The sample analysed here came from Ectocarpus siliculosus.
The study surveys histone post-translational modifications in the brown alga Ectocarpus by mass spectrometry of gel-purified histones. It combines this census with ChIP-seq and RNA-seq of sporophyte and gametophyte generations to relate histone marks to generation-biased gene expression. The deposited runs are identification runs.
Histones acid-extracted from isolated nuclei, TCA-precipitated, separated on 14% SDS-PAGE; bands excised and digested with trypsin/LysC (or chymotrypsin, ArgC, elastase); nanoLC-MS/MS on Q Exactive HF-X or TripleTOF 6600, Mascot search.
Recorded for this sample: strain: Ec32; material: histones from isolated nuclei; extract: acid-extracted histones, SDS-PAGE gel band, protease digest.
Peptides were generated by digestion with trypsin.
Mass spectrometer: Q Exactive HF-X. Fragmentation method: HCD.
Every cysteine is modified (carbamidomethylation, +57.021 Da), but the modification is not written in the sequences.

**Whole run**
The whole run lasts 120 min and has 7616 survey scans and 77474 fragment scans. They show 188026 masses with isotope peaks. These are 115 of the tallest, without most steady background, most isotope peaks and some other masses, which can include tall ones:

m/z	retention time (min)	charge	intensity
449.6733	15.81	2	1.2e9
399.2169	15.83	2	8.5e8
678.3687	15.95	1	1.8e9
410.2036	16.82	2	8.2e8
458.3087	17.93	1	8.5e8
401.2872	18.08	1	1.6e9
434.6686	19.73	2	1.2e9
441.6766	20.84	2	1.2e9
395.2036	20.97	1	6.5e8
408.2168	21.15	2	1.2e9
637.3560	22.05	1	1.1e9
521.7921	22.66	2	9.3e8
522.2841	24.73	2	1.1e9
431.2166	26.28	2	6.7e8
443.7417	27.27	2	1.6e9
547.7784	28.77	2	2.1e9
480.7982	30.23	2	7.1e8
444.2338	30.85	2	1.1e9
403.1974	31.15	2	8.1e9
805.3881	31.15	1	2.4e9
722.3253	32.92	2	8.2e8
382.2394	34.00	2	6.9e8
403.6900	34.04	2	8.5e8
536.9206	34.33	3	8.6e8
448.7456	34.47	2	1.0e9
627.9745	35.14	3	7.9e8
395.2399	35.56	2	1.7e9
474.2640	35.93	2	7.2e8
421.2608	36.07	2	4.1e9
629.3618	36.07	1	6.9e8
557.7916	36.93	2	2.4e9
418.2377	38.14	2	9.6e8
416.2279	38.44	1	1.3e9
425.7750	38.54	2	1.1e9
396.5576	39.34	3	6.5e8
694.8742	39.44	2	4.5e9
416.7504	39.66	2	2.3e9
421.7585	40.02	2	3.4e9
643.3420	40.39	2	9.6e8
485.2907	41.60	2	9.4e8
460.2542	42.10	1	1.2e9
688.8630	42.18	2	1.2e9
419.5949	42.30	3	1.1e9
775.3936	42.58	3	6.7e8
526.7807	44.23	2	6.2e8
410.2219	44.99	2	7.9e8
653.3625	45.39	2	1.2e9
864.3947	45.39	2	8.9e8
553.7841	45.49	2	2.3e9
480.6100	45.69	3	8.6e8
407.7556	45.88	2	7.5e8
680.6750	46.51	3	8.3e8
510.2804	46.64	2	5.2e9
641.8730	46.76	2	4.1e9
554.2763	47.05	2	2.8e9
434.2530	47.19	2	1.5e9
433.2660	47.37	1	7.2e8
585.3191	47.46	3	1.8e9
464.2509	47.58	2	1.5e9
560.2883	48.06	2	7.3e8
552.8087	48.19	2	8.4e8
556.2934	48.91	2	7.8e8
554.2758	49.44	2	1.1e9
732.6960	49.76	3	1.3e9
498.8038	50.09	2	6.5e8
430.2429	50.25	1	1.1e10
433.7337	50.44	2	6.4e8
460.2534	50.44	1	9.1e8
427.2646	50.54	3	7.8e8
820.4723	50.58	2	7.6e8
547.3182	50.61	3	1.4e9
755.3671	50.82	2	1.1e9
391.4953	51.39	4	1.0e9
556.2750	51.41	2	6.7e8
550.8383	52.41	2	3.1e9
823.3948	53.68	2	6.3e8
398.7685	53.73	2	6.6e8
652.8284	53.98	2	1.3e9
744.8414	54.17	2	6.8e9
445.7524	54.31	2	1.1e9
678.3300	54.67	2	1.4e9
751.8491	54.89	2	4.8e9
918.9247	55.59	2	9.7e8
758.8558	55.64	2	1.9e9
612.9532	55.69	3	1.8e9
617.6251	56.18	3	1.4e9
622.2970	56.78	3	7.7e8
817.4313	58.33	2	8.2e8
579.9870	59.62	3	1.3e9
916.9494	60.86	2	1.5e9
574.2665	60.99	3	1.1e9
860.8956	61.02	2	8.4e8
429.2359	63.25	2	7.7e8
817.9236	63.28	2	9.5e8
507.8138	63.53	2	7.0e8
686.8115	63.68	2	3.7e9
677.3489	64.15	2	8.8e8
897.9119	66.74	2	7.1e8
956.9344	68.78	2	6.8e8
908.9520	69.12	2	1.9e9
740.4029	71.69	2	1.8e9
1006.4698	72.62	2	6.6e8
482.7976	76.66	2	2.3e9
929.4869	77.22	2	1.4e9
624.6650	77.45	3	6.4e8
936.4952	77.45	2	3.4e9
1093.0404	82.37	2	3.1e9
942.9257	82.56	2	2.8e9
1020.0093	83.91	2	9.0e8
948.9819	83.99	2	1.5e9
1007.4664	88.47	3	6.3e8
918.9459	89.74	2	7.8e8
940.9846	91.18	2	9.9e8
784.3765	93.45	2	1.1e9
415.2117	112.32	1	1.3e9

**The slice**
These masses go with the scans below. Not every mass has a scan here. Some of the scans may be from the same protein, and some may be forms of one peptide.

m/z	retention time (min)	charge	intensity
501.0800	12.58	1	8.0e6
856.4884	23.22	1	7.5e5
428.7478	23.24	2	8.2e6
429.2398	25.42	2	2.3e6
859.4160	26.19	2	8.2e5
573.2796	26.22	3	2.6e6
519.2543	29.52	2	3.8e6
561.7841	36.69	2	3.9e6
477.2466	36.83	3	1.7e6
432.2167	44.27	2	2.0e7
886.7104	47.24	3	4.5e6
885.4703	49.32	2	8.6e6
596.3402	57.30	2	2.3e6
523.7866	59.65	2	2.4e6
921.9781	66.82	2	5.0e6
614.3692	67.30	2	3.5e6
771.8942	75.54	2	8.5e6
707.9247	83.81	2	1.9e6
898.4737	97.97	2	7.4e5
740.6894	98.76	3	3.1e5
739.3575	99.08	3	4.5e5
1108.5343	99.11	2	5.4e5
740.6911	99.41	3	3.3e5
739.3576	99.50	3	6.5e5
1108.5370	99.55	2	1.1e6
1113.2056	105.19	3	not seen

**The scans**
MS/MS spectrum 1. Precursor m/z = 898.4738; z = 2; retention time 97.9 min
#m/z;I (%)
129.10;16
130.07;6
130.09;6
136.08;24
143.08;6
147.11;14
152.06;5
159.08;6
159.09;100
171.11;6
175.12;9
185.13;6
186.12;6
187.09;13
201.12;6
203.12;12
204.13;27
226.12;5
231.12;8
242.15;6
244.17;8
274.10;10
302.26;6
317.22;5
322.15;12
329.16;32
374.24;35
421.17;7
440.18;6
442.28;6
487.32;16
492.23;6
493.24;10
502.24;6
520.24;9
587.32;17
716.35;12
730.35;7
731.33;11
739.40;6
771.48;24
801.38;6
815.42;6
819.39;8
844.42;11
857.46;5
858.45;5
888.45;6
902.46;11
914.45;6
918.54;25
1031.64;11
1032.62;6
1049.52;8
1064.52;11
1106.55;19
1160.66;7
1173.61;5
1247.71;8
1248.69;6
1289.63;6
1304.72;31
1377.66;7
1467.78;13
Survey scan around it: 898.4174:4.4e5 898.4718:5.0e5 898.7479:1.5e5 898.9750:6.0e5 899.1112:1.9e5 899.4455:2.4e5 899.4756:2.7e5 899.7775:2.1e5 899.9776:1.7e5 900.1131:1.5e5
Interpretation: AAWYGSELFGNIIGLGK
Confidence: almost certain
Fragment annotation: 147.11 = y1, 204.13 = y2, 317.22 = y3, 374.24 = y4, 487.32 = y5, 771.48 = y8, 918.54 = y9, 1031.64 = y10, 1160.66 = y11, 1247.71 = y12, 1304.72 = y13, 1467.78 = y14, 143.08 = b2, 329.16 = b3, 492.23 = b4, 129.10 = y1-H2O, 130.09 = y1-NH3, 186.12 = y2-H2O, 171.11 = int(IG), 136.08 = immonium Y, 159.09 = immonium W

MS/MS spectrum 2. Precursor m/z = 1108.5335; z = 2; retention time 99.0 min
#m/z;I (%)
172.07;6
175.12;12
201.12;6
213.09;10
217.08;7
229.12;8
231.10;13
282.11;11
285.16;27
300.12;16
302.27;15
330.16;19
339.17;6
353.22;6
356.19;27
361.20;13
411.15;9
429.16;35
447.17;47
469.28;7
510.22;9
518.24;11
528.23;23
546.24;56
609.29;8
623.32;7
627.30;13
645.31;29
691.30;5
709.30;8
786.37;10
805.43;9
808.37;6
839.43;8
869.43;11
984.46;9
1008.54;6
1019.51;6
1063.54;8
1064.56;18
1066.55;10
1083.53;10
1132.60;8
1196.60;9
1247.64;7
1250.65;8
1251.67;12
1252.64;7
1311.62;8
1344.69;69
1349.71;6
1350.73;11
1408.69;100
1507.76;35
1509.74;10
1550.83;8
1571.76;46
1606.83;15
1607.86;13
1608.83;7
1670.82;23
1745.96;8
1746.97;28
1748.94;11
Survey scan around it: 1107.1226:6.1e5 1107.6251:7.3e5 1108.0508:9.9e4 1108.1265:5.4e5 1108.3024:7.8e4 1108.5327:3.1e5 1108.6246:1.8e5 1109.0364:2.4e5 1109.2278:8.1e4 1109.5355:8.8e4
Interpretation: DTTEVVYPDIVDM(+15.99)VYVWR
Confidence: almost certain
Fragment annotation: 175.12 = y1, 361.20 = y2, 869.43 = y6, 984.46 = y7, 1083.53 = y8, 1196.60 = y9, 1408.69 = y11, 1571.76 = y12, 1670.82 = y13, 217.08 = b2, 447.17 = b4, 546.24 = b5, 645.31 = b6, 808.37 = b7, 1247.64 = y10-CH4SO, 1344.69 = y11-CH4SO, 1507.76 = y12-CH4SO, 1606.83 = y13-CH4SO, 300.12 = b3-H2O, 429.16 = b4-H2O, 528.23 = b5-H2O, 627.30 = b6-H2O, 518.24 = a5, 201.12 = int(EV-CO), 213.09 = int(PD), 229.12 = int(EV), 231.10 = int(TE), 330.16 = int(TEV)

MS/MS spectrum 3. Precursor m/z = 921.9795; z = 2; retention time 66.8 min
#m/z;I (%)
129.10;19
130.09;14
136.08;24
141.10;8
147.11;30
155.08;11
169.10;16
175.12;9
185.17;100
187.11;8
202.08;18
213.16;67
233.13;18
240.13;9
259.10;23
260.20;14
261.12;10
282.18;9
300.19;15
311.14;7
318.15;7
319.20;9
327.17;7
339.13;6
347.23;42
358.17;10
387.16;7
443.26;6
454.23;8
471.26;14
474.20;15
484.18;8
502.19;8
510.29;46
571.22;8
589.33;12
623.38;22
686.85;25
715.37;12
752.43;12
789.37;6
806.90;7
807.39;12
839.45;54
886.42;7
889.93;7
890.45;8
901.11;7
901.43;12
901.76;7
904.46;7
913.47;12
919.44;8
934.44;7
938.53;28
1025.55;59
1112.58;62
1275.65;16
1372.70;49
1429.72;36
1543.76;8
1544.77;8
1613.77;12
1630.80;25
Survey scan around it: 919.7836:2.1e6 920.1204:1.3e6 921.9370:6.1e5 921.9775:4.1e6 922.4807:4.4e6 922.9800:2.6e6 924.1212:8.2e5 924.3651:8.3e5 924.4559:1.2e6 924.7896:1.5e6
Interpretation: IVSNGPYSSVSEIYSIK
Confidence: almost certain
Fragment annotation: 147.11 = y1, 260.20 = y2, 347.23 = y3, 510.29 = y4, 623.38 = y5, 839.45 = y7, 938.53 = y8, 1025.55 = y9, 1112.58 = y10, 1275.65 = y11, 1372.70 = y12, 686.85 = y12^2, 1429.72 = y13, 715.37 = y13^2, 1543.76 = y14, 1630.80 = y15, 213.16 = b2, 300.19 = b3, 471.26 = b5, 129.10 = y1-H2O, 130.09 = y1-NH3, 1613.77 = y15-NH3, 806.90 = y15-H2O^2, 807.39 = y15-NH3^2, 282.18 = b3-H2O, 454.23 = b5-NH3, 185.17 = a2, 443.26 = a5, 913.47 = parent-NH3^2, 155.08 = int(GP), 169.10 = int(VS-H2O), 187.11 = int(VS), 202.08 = int(SN), 233.13 = int(PY-CO), 259.10 = int(SNG), 261.12 = int(PY), 318.15 = int(GPY), 358.17 = int(VSNG), 136.08 = immonium Y, 1544.77 = y14 13C

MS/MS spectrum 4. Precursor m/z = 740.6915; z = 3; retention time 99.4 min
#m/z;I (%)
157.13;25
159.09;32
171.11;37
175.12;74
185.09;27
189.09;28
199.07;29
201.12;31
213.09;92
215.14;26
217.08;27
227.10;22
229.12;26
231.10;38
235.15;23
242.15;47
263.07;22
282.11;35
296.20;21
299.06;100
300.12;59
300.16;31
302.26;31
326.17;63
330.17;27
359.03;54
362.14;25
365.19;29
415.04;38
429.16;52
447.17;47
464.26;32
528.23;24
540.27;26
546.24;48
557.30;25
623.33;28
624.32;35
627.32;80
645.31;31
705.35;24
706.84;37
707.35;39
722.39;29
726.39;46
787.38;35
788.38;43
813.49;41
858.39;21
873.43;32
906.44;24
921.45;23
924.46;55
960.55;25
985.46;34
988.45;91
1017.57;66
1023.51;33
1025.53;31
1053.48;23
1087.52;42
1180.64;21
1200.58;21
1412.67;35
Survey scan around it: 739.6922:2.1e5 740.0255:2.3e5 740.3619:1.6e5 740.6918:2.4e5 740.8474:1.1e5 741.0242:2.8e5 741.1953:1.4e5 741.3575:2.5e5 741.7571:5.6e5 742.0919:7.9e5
Compared with scan 2, this peptide measures about 4.00 Da heavier. The peaks in common include scan 2's b2, b4, b5, b6 and y1. Shifted by that mass: that scan's y2 to 365.19, y6 to 873.43, y7 to 988.45, y8 to 1087.52, y11 to 1412.67.
Interpretation: DTTEVVYPDIVDM(+15.99)VYVW(+3.99)R
Confidence: highly likely
Fragment annotation: 175.12 = y1, 365.19 = y2, 464.26 = y3, 627.32 = y4, 726.39 = y5, 873.43 = y6, 988.45 = y7, 1087.52 = y8, 1412.67 = y11, 706.84 = y11^2, 788.38 = y12^2, 217.08 = b2, 447.17 = b4, 546.24 = b5, 645.31 = b6, 924.46 = y7-CH4SO, 199.07 = b2-H2O, 300.12 = b3-H2O, 429.16 = b4-H2O, 528.23 = b5-H2O, 189.09 = a2, 326.17 = int(PDI), 330.17 = int(TEV), 362.14 = int(VDM(+15.99)), 540.27 = int(PDIVD), 159.09 = immonium W, 707.35 = y11^2 13C

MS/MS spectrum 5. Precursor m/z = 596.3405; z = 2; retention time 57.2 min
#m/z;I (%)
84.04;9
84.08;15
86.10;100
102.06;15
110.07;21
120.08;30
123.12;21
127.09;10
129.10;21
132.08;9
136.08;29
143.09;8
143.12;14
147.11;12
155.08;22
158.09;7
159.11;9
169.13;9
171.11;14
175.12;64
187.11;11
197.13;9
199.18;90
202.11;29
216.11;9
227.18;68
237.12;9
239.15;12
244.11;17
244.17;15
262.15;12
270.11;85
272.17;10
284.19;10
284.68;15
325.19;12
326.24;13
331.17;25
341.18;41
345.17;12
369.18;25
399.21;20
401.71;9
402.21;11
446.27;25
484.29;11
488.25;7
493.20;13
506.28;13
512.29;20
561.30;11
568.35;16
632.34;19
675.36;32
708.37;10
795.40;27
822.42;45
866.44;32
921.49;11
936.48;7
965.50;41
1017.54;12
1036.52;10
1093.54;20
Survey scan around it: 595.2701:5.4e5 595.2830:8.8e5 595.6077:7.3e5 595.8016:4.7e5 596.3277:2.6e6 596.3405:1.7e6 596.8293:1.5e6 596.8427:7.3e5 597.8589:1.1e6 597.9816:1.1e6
Interpretation: LIVAYADGTIR
Confidence: almost certain
Fragment annotation: 175.12 = y1, 446.27 = y4, 561.30 = y5, 632.34 = y6, 795.40 = y7, 866.44 = y8, 965.50 = y9, 227.18 = b2, 326.24 = b3, 158.09 = y1-NH3, 199.18 = a2, 86.10 = immonium L/I, 136.08 = immonium Y

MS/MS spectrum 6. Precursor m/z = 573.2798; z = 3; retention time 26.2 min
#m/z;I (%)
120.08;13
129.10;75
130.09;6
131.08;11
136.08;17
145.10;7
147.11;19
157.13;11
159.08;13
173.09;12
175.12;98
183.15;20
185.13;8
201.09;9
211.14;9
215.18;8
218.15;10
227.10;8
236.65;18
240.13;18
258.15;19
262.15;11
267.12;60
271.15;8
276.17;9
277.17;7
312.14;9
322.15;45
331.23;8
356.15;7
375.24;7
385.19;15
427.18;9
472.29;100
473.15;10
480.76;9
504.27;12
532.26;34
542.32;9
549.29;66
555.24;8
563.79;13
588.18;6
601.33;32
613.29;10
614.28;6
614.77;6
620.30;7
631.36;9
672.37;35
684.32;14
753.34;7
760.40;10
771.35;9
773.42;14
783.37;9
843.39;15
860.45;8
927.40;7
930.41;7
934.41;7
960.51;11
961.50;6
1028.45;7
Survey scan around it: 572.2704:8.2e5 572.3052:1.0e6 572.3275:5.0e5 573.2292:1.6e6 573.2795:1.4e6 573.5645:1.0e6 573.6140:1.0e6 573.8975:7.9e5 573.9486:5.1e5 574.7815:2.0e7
Interpretation: KEPEEASSSTAEPISR
Confidence: almost certain
Fragment annotation: 175.12 = y1, 262.15 = y2, 375.24 = y3, 472.29 = y4, 236.65 = y4^2, 601.33 = y5, 672.37 = y6, 773.42 = y7, 860.45 = y8, 613.29 = b5, 684.32 = b6, 771.35 = b7, 240.13 = b2-H2O, 753.34 = b7-H2O, 927.40 = b9-H2O, 1028.45 = b10-H2O, 614.77 = b12-H2O^2, 356.15 = int(EPE), 427.18 = int(PEEA)

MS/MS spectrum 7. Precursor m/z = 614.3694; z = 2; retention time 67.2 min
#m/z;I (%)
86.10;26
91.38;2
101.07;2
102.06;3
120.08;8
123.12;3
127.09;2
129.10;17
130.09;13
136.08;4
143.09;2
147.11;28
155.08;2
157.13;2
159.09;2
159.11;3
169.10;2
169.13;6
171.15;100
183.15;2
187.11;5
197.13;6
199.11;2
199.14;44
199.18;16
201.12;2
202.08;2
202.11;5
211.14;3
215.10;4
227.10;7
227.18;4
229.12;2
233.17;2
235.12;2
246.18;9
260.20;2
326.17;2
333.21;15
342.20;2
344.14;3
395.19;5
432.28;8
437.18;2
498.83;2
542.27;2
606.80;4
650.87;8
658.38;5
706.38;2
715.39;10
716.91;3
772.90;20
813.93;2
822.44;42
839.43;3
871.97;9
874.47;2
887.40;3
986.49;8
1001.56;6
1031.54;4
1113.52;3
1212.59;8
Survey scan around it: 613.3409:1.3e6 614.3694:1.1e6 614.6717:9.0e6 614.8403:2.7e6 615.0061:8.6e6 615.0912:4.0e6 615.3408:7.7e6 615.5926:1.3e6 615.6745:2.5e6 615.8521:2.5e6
Interpretation: LLDANTLQVLK
Confidence: highly likely
Fragment annotation: 147.11 = y1, 260.20 = y2, 1001.56 = y9, 227.18 = b2, 342.20 = b3, 129.10 = y1-H2O, 130.09 = y1-NH3, 199.18 = a2, 86.10 = immonium L/I, 101.07 = immonium Q
Further peaks fit a co-eluting peptide: VVVDELRPEFPEVSVK [z=3] - 199.14 = b2, 246.18 = y2, 333.21 = y3, 432.28 = y4, 658.38 = y6, 1031.54 = y9

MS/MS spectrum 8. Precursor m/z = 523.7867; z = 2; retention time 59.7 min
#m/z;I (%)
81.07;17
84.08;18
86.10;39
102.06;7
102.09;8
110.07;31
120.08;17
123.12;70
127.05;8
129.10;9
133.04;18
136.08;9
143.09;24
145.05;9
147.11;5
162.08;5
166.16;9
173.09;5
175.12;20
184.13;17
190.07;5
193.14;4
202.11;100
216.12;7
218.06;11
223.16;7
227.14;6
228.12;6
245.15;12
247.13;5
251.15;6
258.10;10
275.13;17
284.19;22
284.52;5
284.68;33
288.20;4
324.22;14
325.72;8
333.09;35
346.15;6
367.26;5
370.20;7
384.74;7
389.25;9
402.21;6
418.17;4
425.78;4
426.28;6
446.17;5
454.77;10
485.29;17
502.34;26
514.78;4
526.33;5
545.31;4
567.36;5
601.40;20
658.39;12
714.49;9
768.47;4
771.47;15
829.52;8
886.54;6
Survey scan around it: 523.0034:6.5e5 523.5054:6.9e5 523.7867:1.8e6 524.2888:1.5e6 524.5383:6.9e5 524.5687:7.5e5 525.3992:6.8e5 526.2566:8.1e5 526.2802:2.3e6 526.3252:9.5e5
Interpretation: CGDLVLTLR
Confidence: almost certain
Fragment annotation: 175.12 = y1, 288.20 = y2, 389.25 = y3, 502.34 = y4, 601.40 = y5, 714.49 = y6, 829.52 = y7, 886.54 = y8, 218.06 = b2, 333.09 = b3, 446.17 = b4, 133.04 = a1, 190.07 = a2, 418.17 = a4, 514.78 = parent-H2O^2, 86.10 = immonium L/I

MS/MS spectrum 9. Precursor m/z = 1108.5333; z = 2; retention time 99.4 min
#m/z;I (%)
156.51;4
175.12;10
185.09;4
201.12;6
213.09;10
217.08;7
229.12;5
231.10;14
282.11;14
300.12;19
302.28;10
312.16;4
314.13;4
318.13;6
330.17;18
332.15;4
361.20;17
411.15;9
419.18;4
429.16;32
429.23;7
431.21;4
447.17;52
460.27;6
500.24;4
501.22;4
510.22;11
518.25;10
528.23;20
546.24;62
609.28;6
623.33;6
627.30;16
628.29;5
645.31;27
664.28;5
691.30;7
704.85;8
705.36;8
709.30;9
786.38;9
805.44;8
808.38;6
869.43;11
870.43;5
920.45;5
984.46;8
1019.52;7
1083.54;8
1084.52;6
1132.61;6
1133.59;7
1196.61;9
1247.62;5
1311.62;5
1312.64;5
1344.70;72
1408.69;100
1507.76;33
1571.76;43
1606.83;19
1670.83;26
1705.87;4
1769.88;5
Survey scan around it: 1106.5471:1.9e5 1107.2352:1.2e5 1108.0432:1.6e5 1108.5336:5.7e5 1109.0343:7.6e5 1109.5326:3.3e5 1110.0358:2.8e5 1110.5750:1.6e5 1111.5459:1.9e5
Same precursor as scan 2 and at about the same time. Recurring here: scan 2's y2, y6, y7, y8, y9, y11, y12 and y13.
Interpretation: DTTEVVYPDIVDM(+15.99)VYVWR
Confidence: almost certain
Fragment annotation: 175.12 = y1, 361.20 = y2, 460.27 = y3, 623.33 = y4, 869.43 = y6, 984.46 = y7, 1083.54 = y8, 1196.61 = y9, 1311.62 = y10, 1408.69 = y11, 704.85 = y11^2, 1571.76 = y12, 786.38 = y12^2, 1670.83 = y13, 1769.88 = y14, 217.08 = b2, 318.13 = b3, 447.17 = b4, 546.24 = b5, 645.31 = b6, 808.38 = b7, 705.36 = y5-NH3, 805.44 = y6-CH4SO, 1132.61 = y9-CH4SO, 1344.70 = y11-CH4SO, 1507.76 = y12-CH4SO, 1606.83 = y13-CH4SO, 300.12 = b3-H2O, 429.16 = b4-H2O, 528.23 = b5-H2O, 627.30 = b6-H2O, 419.18 = a4, 518.25 = a5, 185.09 = int(PD-CO), 201.12 = int(EV-CO), 213.09 = int(PD), 229.12 = int(EV), 231.10 = int(TE), 312.16 = int(TEV-H2O), 314.13 = int(TTE-H2O), 330.17 = int(TEV), 332.15 = int(TTE), 429.23 = int(TEVV), 431.21 = int(TTEV)

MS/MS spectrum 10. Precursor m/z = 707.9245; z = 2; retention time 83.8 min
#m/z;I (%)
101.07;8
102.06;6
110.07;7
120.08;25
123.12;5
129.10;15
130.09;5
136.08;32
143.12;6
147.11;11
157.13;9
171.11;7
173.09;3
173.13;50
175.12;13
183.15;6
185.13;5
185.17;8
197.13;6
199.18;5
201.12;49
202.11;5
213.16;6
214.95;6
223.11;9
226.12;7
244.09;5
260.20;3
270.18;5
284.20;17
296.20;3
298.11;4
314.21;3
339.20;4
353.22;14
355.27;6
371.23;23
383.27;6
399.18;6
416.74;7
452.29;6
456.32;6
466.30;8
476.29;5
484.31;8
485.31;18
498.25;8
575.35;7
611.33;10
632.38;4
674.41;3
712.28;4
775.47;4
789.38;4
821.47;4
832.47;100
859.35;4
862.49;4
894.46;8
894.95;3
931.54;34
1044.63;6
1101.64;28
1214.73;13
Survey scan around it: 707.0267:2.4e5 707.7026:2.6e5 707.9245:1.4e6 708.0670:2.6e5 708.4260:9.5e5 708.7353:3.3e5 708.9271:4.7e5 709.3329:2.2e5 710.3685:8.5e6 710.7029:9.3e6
Interpretation: TVIGIVPFSAALAR
Confidence: highly likely
Fragment annotation: 175.12 = y1, 832.47 = y8, 416.74 = y8^2, 931.54 = y9, 1044.63 = y10, 1101.64 = y11, 1214.73 = y12, 201.12 = b2, 314.21 = b3, 371.23 = b4, 484.31 = b5, 296.20 = b3-H2O, 353.22 = b4-H2O, 466.30 = b5-H2O, 173.13 = a2, 456.32 = a5, 143.12 = int(IG-CO), 157.13 = int(AL-CO), 171.11 = int(IG), 185.13 = int(AL), 185.17 = int(VI-CO), 197.13 = int(VP), 213.16 = int(VI), 270.18 = int(VIG), 284.20 = int(IGI), 383.27 = int(VIGI), 120.08 = immonium F

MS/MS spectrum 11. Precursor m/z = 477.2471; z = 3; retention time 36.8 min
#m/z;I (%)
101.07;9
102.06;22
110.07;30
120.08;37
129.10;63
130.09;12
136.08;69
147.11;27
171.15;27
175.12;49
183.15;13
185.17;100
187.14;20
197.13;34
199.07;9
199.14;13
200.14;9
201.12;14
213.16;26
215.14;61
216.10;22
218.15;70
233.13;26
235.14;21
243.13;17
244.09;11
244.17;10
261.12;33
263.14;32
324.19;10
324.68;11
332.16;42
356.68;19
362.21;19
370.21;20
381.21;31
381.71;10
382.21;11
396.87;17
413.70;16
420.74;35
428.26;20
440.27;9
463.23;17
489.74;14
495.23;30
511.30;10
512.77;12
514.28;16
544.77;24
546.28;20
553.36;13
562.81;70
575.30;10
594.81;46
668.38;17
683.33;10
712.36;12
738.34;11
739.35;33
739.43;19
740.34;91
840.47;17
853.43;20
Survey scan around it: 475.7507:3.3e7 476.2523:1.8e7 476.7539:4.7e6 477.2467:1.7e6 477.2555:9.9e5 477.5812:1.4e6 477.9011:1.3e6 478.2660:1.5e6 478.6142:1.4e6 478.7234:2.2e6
Interpretation: ELVVYNHM(+15.99)GPVR
Confidence: almost certain
Fragment annotation: 175.12 = y1, 428.26 = y4, 575.30 = y5, 712.36 = y6, 356.68 = y6^2, 413.70 = y7^2, 495.23 = y8^2, 544.77 = y9^2, 243.13 = b2, 511.30 = y5-CH4SO, 324.68 = y6-CH4SO^2, 381.71 = y7-CH4SO^2, 463.23 = y8-CH4SO^2, 512.77 = y9-CH4SO^2, 324.19 = b3-H2O, 102.06 = a1, 215.14 = a2, 362.21 = int(VVY), 110.07 = immonium H, 136.08 = immonium Y

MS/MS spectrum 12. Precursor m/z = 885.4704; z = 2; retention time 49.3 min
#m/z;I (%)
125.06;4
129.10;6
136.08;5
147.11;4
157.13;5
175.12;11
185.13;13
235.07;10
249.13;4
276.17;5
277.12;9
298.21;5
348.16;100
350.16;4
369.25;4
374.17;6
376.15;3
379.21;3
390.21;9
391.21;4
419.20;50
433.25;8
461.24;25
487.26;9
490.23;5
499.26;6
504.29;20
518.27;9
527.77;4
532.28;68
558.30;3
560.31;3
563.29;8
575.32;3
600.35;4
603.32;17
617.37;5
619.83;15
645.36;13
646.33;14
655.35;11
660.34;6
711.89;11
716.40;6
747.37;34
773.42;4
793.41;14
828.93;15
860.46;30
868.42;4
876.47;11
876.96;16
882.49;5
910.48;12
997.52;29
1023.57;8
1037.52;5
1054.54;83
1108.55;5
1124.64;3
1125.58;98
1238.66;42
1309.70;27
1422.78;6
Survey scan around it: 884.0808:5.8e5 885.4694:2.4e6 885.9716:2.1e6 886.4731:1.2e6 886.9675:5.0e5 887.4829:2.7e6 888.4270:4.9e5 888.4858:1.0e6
Interpretation: none found

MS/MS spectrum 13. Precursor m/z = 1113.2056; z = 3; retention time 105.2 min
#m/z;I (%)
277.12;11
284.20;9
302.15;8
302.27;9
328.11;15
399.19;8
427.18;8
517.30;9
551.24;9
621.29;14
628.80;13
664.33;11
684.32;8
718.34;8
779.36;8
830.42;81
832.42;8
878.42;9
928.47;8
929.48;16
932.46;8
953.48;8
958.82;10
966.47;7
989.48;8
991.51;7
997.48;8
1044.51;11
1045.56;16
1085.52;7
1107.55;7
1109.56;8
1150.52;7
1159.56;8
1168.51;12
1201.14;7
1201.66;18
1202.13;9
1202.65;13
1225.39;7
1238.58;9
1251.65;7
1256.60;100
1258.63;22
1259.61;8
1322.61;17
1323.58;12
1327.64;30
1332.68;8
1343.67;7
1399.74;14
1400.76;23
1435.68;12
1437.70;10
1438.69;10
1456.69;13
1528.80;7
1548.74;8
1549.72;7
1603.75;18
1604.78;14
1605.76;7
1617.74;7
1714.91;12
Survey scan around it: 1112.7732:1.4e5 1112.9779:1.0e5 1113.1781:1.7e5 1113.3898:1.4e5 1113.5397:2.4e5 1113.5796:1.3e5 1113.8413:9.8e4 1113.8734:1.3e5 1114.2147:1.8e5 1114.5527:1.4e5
Interpretation: FATVSDPFTDSPGLISVFEAPDDVPTDQLEK
Confidence: almost certain
Fragment annotation: 517.30 = y4, 830.42 = y7, 929.48 = y8, 1044.51 = y9, 1159.56 = y10, 1256.60 = y11, 628.80 = y11^2, 1327.64 = y12, 664.33 = y12^2, 1456.69 = y13, 1603.75 = y14, 621.29 = b6, 718.34 = b7, 966.47 = b9, 1168.51 = b11, 1322.61 = b13, 1435.68 = b14, 1548.74 = b15, 1238.58 = y11-H2O, 1438.69 = y13-H2O, 302.15 = b3-H2O, 1150.52 = b11-H2O, 1107.55 = parent-NH3^3, 277.12 = int(FE), 284.20 = int(GLI), 328.11 = int(PDD), 399.19 = int(VSDP), 427.18 = int(PDDV), 684.32 = int(PTDQLE)

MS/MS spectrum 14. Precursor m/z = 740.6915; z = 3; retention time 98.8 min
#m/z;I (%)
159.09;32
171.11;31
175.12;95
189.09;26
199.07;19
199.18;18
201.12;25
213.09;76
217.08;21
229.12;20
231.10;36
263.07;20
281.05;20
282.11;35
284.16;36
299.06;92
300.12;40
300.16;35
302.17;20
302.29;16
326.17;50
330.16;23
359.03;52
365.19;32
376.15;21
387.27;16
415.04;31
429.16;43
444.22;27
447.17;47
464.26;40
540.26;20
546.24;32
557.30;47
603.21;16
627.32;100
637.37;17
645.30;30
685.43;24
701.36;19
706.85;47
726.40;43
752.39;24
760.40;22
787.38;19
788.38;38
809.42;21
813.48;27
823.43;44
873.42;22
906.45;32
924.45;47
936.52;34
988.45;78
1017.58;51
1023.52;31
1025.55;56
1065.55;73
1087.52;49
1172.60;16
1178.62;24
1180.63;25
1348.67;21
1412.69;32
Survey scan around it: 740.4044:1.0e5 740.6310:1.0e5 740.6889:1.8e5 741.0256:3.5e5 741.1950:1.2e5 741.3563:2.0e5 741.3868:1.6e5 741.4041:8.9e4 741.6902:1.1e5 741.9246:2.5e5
The same precursor as scan 4. Shared peaks include scan 4's y4, y5, y6, y7, y8, y11, y11^2 and y12^2.
Interpretation: DTTEVVYPDIVDM(+15.99)VYVW(+3.99)R
Confidence: highly likely
Fragment annotation: 175.12 = y1, 365.19 = y2, 464.26 = y3, 627.32 = y4, 726.40 = y5, 873.42 = y6, 988.45 = y7, 1087.52 = y8, 1412.69 = y11, 706.85 = y11^2, 788.38 = y12^2, 217.08 = b2, 447.17 = b4, 546.24 = b5, 645.30 = b6, 924.45 = y7-CH4SO, 1023.52 = y8-CH4SO, 199.07 = b2-H2O, 300.12 = b3-H2O, 429.16 = b4-H2O, 189.09 = a2, 326.17 = int(PDI), 330.16 = int(TEV), 376.15 = int(YPD), 540.26 = int(PDIVD), 159.09 = immonium W

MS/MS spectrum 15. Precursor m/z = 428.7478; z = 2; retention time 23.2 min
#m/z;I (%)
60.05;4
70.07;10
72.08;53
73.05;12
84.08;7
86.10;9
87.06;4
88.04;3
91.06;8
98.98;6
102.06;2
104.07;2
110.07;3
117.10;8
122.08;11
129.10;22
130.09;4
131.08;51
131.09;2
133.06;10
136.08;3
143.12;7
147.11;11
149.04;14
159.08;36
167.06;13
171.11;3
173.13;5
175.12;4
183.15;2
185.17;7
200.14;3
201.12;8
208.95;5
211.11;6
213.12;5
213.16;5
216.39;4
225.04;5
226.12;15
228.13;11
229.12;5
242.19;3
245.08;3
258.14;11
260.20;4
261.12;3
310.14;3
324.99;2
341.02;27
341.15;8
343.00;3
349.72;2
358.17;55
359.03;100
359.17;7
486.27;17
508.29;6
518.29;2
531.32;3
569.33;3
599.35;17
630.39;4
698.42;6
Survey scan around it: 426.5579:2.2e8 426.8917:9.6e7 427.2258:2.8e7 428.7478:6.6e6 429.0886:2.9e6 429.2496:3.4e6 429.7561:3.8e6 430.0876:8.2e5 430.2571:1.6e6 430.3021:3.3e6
Interpretation: SAVLKPQN
Confidence: almost certain
Fragment annotation: 133.06 = y1, 261.12 = y2, 358.17 = y3, 486.27 = y4, 599.35 = y5, 698.42 = y6, 349.72 = y6^2, 159.08 = b2, 258.14 = b3, 341.15 = y3-NH3, 60.05 = a1, 131.08 = a2, 143.12 = int(AV-CO), 171.11 = int(AV), 185.17 = int(VL-CO), 213.16 = int(VL), 226.12 = int(PQ), 242.19 = int(LK), 70.07 = immonium P, 72.08 = immonium V, 84.08 = immonium K-NH3, 86.10 = immonium L/I, 87.06 = immonium N

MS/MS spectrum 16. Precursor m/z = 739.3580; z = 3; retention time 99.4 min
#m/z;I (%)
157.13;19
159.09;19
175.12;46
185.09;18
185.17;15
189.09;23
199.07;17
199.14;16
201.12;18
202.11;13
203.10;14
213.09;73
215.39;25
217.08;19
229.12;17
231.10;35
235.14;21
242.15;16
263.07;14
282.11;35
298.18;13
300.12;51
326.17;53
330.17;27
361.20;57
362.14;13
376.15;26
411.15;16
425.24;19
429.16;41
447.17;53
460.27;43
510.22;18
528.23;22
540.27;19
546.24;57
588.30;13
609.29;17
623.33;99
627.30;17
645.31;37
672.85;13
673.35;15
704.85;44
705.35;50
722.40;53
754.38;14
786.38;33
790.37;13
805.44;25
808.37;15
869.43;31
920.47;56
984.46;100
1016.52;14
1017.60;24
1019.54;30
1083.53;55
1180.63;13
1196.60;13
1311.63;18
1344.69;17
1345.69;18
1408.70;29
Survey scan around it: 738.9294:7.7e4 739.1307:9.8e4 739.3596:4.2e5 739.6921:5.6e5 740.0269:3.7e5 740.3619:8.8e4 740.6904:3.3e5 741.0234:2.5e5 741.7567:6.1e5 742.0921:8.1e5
Same neutral mass as scan 9, in a different charge state and at about the same time. Shared peaks include that scan's y6, y7, y8, y9, y10, y11, y11^2 and y12^2.
Interpretation: DTTEVVYPDIVDM(+15.99)VYVWR
Confidence: almost certain
Fragment annotation: 175.12 = y1, 361.20 = y2, 460.27 = y3, 623.33 = y4, 722.40 = y5, 869.43 = y6, 984.46 = y7, 1083.53 = y8, 1196.60 = y9, 1311.63 = y10, 1408.70 = y11, 704.85 = y11^2, 786.38 = y12^2, 217.08 = b2, 447.17 = b4, 546.24 = b5, 645.31 = b6, 808.37 = b7, 805.44 = y6-CH4SO, 920.47 = y7-CH4SO, 1344.69 = y11-CH4SO, 672.85 = y11-CH4SO^2, 754.38 = y12-CH4SO^2, 199.07 = b2-H2O, 300.12 = b3-H2O, 429.16 = b4-H2O, 528.23 = b5-H2O, 627.30 = b6-H2O, 790.37 = b7-H2O, 189.09 = a2, 185.09 = int(PD-CO), 199.14 = int(VV), 201.12 = int(EV-CO), 203.10 = int(TT), 213.09 = int(PD), 229.12 = int(EV), 231.10 = int(TE), 263.07 = int(DM(+15.99)), 326.17 = int(PDI), 330.17 = int(TEV), 362.14 = int(VDM(+15.99)), 376.15 = int(YPD), 425.24 = int(PDIV), 540.27 = int(PDIVD), 159.09 = immonium W, 673.35 = y11-CH4SO^2 13C, 705.35 = y11^2 13C, 1345.69 = y11-CH4SO 13C

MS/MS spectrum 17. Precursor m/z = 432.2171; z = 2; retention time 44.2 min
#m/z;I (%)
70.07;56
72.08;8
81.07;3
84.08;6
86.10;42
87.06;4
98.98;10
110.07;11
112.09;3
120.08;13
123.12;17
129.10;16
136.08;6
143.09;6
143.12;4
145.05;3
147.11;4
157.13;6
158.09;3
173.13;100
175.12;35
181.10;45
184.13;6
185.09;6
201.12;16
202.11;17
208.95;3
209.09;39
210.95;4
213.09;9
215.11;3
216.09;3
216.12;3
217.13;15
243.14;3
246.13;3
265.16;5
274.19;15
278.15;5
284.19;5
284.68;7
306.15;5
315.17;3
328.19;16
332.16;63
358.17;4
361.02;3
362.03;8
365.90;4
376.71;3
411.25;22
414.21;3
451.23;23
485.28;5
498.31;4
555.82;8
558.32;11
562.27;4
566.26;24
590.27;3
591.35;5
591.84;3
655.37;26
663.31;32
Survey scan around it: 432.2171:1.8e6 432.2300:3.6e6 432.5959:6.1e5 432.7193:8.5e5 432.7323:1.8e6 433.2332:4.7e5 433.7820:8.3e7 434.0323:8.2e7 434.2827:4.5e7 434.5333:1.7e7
Interpretation: SLPDFER
Confidence: about even
Fragment annotation: 175.12 = y1, 451.23 = y3, 566.26 = y4, 663.31 = y5, 332.16 = y5^2, 201.12 = b2, 158.09 = y1-NH3, 173.13 = a2, 185.09 = int(PD-CO), 213.09 = int(PD), 70.07 = immonium P, 86.10 = immonium L/I, 112.09 = immonium R-NH3, 120.08 = immonium F

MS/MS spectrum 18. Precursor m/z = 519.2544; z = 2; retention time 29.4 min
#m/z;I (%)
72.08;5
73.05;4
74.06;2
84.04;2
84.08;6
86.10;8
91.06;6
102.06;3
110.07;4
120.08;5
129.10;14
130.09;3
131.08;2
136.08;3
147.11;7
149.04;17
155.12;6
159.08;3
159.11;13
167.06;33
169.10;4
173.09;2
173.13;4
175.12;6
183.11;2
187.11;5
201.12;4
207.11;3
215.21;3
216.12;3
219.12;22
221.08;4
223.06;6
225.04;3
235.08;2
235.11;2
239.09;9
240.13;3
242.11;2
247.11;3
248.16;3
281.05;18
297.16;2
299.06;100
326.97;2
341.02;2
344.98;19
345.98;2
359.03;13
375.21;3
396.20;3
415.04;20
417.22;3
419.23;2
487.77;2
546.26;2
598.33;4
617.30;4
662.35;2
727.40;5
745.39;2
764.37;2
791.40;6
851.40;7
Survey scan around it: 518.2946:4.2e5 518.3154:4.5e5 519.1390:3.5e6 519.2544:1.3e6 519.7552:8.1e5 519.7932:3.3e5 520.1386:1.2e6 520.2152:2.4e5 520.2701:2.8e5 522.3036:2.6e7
Interpretation: SVSFAEGGQR
Confidence: highly likely
Fragment annotation: 175.12 = y1, 417.22 = y4, 546.26 = y5, 617.30 = y6, 764.37 = y7, 851.40 = y8, 187.11 = b2, 169.10 = b2-H2O, 159.11 = a2, 72.08 = immonium V, 84.04 = immonium E-H2O, 102.06 = immonium E, 120.08 = immonium F

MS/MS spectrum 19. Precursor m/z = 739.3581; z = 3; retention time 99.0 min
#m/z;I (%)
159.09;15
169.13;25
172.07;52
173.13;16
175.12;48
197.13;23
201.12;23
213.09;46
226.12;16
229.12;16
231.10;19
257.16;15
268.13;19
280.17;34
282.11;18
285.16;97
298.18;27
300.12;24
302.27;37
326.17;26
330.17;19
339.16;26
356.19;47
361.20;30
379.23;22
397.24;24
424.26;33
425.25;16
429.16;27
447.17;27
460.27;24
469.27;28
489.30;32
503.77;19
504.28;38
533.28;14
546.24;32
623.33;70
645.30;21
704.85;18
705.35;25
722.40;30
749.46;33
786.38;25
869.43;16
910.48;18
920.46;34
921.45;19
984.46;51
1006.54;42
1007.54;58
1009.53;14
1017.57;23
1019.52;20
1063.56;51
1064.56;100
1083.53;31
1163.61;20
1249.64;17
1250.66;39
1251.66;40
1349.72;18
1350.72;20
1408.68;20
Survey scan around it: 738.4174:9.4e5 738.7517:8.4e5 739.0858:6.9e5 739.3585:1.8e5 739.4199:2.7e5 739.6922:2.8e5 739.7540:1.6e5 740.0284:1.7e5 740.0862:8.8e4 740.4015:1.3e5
Same neutral mass as scan 2, at another charge and at about the same time. Shared peaks include that scan's b5, b6, y1, y2, y6, y7, y8 and y11.
Interpretation: DTTEVVYPDIVDM(+15.99)VYVWR
Confidence: almost certain
Fragment annotation: 175.12 = y1, 361.20 = y2, 460.27 = y3, 623.33 = y4, 722.40 = y5, 869.43 = y6, 984.46 = y7, 1083.53 = y8, 1408.68 = y11, 704.85 = y11^2, 786.38 = y12^2, 447.17 = b4, 546.24 = b5, 645.30 = b6, 920.46 = y7-CH4SO, 300.12 = b3-H2O, 429.16 = b4-H2O, 326.17 = int(PDI), 330.17 = int(TEV), 159.09 = immonium W, 705.35 = y11^2 13C
Further peaks fit a co-eluting peptide: NGLALPVTVVSVGPCFITQLK [z=3] - 172.07 = b2, 285.16 = b3, 356.19 = b4, 469.27 = b5, 489.30 = y4, 749.46 = y6, 1006.54 = y8, 1063.56 = y9

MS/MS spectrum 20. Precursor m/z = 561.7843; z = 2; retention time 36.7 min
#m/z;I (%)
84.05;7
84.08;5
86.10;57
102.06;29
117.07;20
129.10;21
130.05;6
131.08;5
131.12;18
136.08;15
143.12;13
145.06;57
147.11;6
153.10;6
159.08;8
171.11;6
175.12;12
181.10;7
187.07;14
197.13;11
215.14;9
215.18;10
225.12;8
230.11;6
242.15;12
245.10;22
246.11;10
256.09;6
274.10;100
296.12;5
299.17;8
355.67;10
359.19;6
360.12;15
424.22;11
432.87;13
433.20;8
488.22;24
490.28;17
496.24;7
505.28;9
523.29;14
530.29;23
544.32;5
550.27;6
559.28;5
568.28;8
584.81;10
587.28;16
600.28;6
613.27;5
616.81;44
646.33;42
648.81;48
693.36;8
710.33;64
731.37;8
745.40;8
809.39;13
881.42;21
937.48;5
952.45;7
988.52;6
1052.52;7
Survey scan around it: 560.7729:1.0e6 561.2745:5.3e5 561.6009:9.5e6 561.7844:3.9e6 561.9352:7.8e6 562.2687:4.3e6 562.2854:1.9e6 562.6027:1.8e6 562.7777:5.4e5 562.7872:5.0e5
Interpretation: LQGMYPSAAGK
Confidence: almost certain
Fragment annotation: 147.11 = y1, 530.29 = y6, 693.36 = y7, 881.42 = y9, 242.15 = b2, 299.17 = b3, 129.10 = y1-H2O, 496.24 = y10-H2O^2, 225.12 = b2-NH3, 84.05 = immonium Q-NH3, 84.08 = immonium K-NH3, 86.10 = immonium L/I, 136.08 = immonium Y
Further peaks fit a co-eluting peptide: SGEIPM(+15.99)DKVPYM(+15.99)QR [z=3] - 145.06 = b2, 175.12 = y1, 274.10 = b3, 613.27 = y4, 710.33 = y5, 809.39 = y6, 1052.52 = y8

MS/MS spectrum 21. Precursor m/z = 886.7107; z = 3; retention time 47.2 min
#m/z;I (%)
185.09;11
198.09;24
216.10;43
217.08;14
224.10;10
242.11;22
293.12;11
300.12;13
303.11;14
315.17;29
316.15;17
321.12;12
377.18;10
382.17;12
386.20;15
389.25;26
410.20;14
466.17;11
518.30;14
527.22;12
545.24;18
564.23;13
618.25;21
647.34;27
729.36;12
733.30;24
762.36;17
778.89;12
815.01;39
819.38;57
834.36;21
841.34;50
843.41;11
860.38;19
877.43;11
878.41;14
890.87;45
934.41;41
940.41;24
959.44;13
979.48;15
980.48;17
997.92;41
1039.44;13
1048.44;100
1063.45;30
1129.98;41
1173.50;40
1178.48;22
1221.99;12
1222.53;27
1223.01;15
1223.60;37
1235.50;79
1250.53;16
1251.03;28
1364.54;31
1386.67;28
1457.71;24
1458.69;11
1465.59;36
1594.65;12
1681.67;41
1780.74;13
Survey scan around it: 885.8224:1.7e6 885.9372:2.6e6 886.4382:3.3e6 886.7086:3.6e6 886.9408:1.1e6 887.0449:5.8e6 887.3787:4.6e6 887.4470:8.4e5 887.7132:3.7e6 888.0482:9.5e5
Interpretation: GTGPSYTDVVSETEGDEDGDEEGGKK
Confidence: almost certain
Fragment annotation: 389.25 = y4, 518.30 = y5, 647.34 = y6, 762.36 = y7, 819.38 = y8, 410.20 = y8^2, 934.41 = y9, 1063.45 = y10, 1178.48 = y11, 1235.50 = y12, 618.25 = y12^2, 1364.54 = y13, 1465.59 = y14, 733.30 = y14^2, 1594.65 = y15, 1681.67 = y16, 841.34 = y16^2, 1780.74 = y17, 890.87 = y17^2, 940.41 = y18^2, 997.92 = y19^2, 1048.44 = y20^2, 1129.98 = y21^2, 1173.50 = y22^2, 815.01 = y23^3, 1250.53 = y24^2, 216.10 = b3, 315.17 = y6-H2O^2, 1039.44 = y20-H2O^2, 198.09 = b3-H2O, 382.17 = b5-H2O, 545.24 = b6-H2O, 860.38 = b9-H2O, 959.44 = b10-H2O, 185.09 = int(PS), 217.08 = int(TD), 224.10 = int(GPS-H2O), 242.11 = int(GPS), 564.23 = int(PSYTD), 1251.03 = y24^2 13C

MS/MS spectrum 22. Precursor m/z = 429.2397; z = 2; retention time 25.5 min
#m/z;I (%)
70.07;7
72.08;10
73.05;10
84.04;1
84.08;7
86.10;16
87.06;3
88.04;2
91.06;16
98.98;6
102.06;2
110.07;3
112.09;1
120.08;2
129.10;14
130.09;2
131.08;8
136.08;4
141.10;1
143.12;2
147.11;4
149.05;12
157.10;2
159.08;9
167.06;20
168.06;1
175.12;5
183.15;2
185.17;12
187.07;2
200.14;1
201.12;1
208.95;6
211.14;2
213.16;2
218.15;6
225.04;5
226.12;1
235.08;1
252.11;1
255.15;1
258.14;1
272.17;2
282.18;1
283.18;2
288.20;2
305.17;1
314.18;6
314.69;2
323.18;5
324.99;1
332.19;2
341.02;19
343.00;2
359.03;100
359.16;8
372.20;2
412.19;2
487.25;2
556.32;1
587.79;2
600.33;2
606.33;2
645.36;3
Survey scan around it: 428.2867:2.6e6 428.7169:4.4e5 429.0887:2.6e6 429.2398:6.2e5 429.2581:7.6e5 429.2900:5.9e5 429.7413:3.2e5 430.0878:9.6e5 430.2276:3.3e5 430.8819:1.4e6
Interpretation: SAVLKPQN(+0.98)
Confidence: about even
Fragment annotation: 359.16 = y3, 487.25 = y4, 600.33 = y5, 159.08 = b2, 258.14 = b3, 131.08 = a2, 70.07 = immonium P, 72.08 = immonium V, 84.04 = immonium Q-NH3, 84.08 = immonium K-NH3, 86.10 = immonium L/I

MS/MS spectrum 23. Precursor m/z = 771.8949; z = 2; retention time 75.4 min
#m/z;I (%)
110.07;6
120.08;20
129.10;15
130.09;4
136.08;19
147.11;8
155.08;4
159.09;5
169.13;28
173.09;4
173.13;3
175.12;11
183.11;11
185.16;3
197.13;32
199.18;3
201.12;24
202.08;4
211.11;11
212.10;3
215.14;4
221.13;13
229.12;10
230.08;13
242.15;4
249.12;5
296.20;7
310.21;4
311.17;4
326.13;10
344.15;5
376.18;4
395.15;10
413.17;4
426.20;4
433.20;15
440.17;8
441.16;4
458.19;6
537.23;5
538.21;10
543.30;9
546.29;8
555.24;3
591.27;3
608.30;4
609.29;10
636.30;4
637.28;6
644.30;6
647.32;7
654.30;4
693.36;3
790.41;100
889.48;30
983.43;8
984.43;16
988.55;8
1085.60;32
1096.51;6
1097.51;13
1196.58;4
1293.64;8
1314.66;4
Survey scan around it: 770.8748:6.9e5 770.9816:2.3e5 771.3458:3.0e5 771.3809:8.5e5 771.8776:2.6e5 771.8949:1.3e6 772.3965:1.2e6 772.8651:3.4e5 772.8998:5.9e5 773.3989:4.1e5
Interpretation: EVDNPVVPFLGGGDK
Confidence: almost certain
Fragment annotation: 147.11 = y1, 376.18 = y4, 433.20 = y5, 546.29 = y6, 693.36 = y7, 790.41 = y8, 889.48 = y9, 988.55 = y10, 1085.60 = y11, 543.30 = y11^2, 1314.66 = y13, 229.12 = b2, 344.15 = b3, 458.19 = b4, 555.24 = b5, 654.30 = b6, 129.10 = y1-H2O, 130.09 = y1-NH3, 211.11 = b2-H2O, 326.13 = b3-H2O, 440.17 = b4-H2O, 441.16 = b4-NH3, 537.23 = b5-H2O, 538.21 = b5-NH3, 636.30 = b6-H2O, 637.28 = b6-NH3, 201.12 = a2, 169.13 = int(PV-CO), 197.13 = int(PV), 212.10 = int(NP), 230.08 = int(DN), 296.20 = int(PVV), 311.17 = int(NPV), 426.20 = int(VDNP), 120.08 = immonium F

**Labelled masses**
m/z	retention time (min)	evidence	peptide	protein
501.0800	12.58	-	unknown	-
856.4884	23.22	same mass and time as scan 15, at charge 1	SAVLKPQN	YdbS-like PH domain-containing protein (D7FYG7)
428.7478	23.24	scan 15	SAVLKPQN	YdbS-like PH domain-containing protein (D7FYG7)
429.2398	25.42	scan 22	SAVLKPQN(+0.98) (only a guess)	YdbS-like PH domain-containing protein (D7FYG7), if the peptide is right
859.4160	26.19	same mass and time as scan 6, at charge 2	KEPEEASSSTAEPISR	SnoaL-like domain-containing protein (D7FQE3)
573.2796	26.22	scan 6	KEPEEASSSTAEPISR	SnoaL-like domain-containing protein (D7FQE3)
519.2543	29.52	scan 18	SVSFAEGGQR	EIF3i
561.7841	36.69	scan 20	LQGMYPSAAGK	PSB
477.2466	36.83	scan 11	ELVVYNHM(+15.99)GPVR	EIF3i
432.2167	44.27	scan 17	SLPDFER (only a guess)	YdbS-like PH domain-containing protein (D7FYG7), if the peptide is right
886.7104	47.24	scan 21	GTGPSYTDVVSETEGDEDGDEEGGKK	YdbS-like PH domain-containing protein (D7FYG7)
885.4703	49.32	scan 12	unknown	-
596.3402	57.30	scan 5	LIVAYADGTIR	EIF3i
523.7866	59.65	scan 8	CGDLVLTLR	YdbS-like PH domain-containing protein (D7FYG7)
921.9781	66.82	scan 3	IVSNGPYSSVSEIYSIK	PSB
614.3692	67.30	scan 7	LLDANTLQVLK	EIF3i
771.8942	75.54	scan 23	EVDNPVVPFLGGGDK	PSB
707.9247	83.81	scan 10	TVIGIVPFSAALAR	YdbS-like PH domain-containing protein (D7FYG7)
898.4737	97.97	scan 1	AAWYGSELFGNIIGLGK	SnoaL-like domain-containing protein (D7FQE3)
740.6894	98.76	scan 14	DTTEVVYPDIVDM(+15.99)VYVW(+3.99)R	YdbS-like PH domain-containing protein (D7FYG7)
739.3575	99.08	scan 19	DTTEVVYPDIVDM(+15.99)VYVWR	YdbS-like PH domain-containing protein (D7FYG7)
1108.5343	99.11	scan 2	DTTEVVYPDIVDM(+15.99)VYVWR	YdbS-like PH domain-containing protein (D7FYG7)
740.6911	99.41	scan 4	DTTEVVYPDIVDM(+15.99)VYVW(+3.99)R	YdbS-like PH domain-containing protein (D7FYG7)
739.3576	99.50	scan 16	DTTEVVYPDIVDM(+15.99)VYVWR	YdbS-like PH domain-containing protein (D7FYG7)
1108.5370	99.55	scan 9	DTTEVVYPDIVDM(+15.99)VYVWR	YdbS-like PH domain-containing protein (D7FYG7)
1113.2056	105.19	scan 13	FATVSDPFTDSPGLISVFEAPDDVPTDQLEK	EIF3i

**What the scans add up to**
- Scans 1 and 6: 2 peptides of SnoaL-like domain-containing protein (Esi_0002_0309, D7FQE3). These scans cover residues 82-98 and 100-115 of its 252 residues.
- Scans 2, 4, 8, 9, 10, 14, 15, 16, 19 and 21: 5 peptides of YdbS-like PH domain-containing protein (Esi_0343_0032, D7FYG7). These scans cover residues 67-92, 135-148, 171-188, 193-201 and 233-240 of its 240 residues. Scans 17 and 22 may belong here too.
- Scans 3, 20 and 23: 3 peptides of Photosystem II 12 kDa extrinsic protein (PSB, D7G9E0). These scans cover residues 66-80 and 94-121 of its 158 residues.
- Scans 5, 7, 11, 13 and 18: 5 peptides of Serine-threonine kinase receptor-associated protein (EIF3i, D8LIC2). These scans cover residues 86-138, 164-174 and 227-237 of its 285 residues.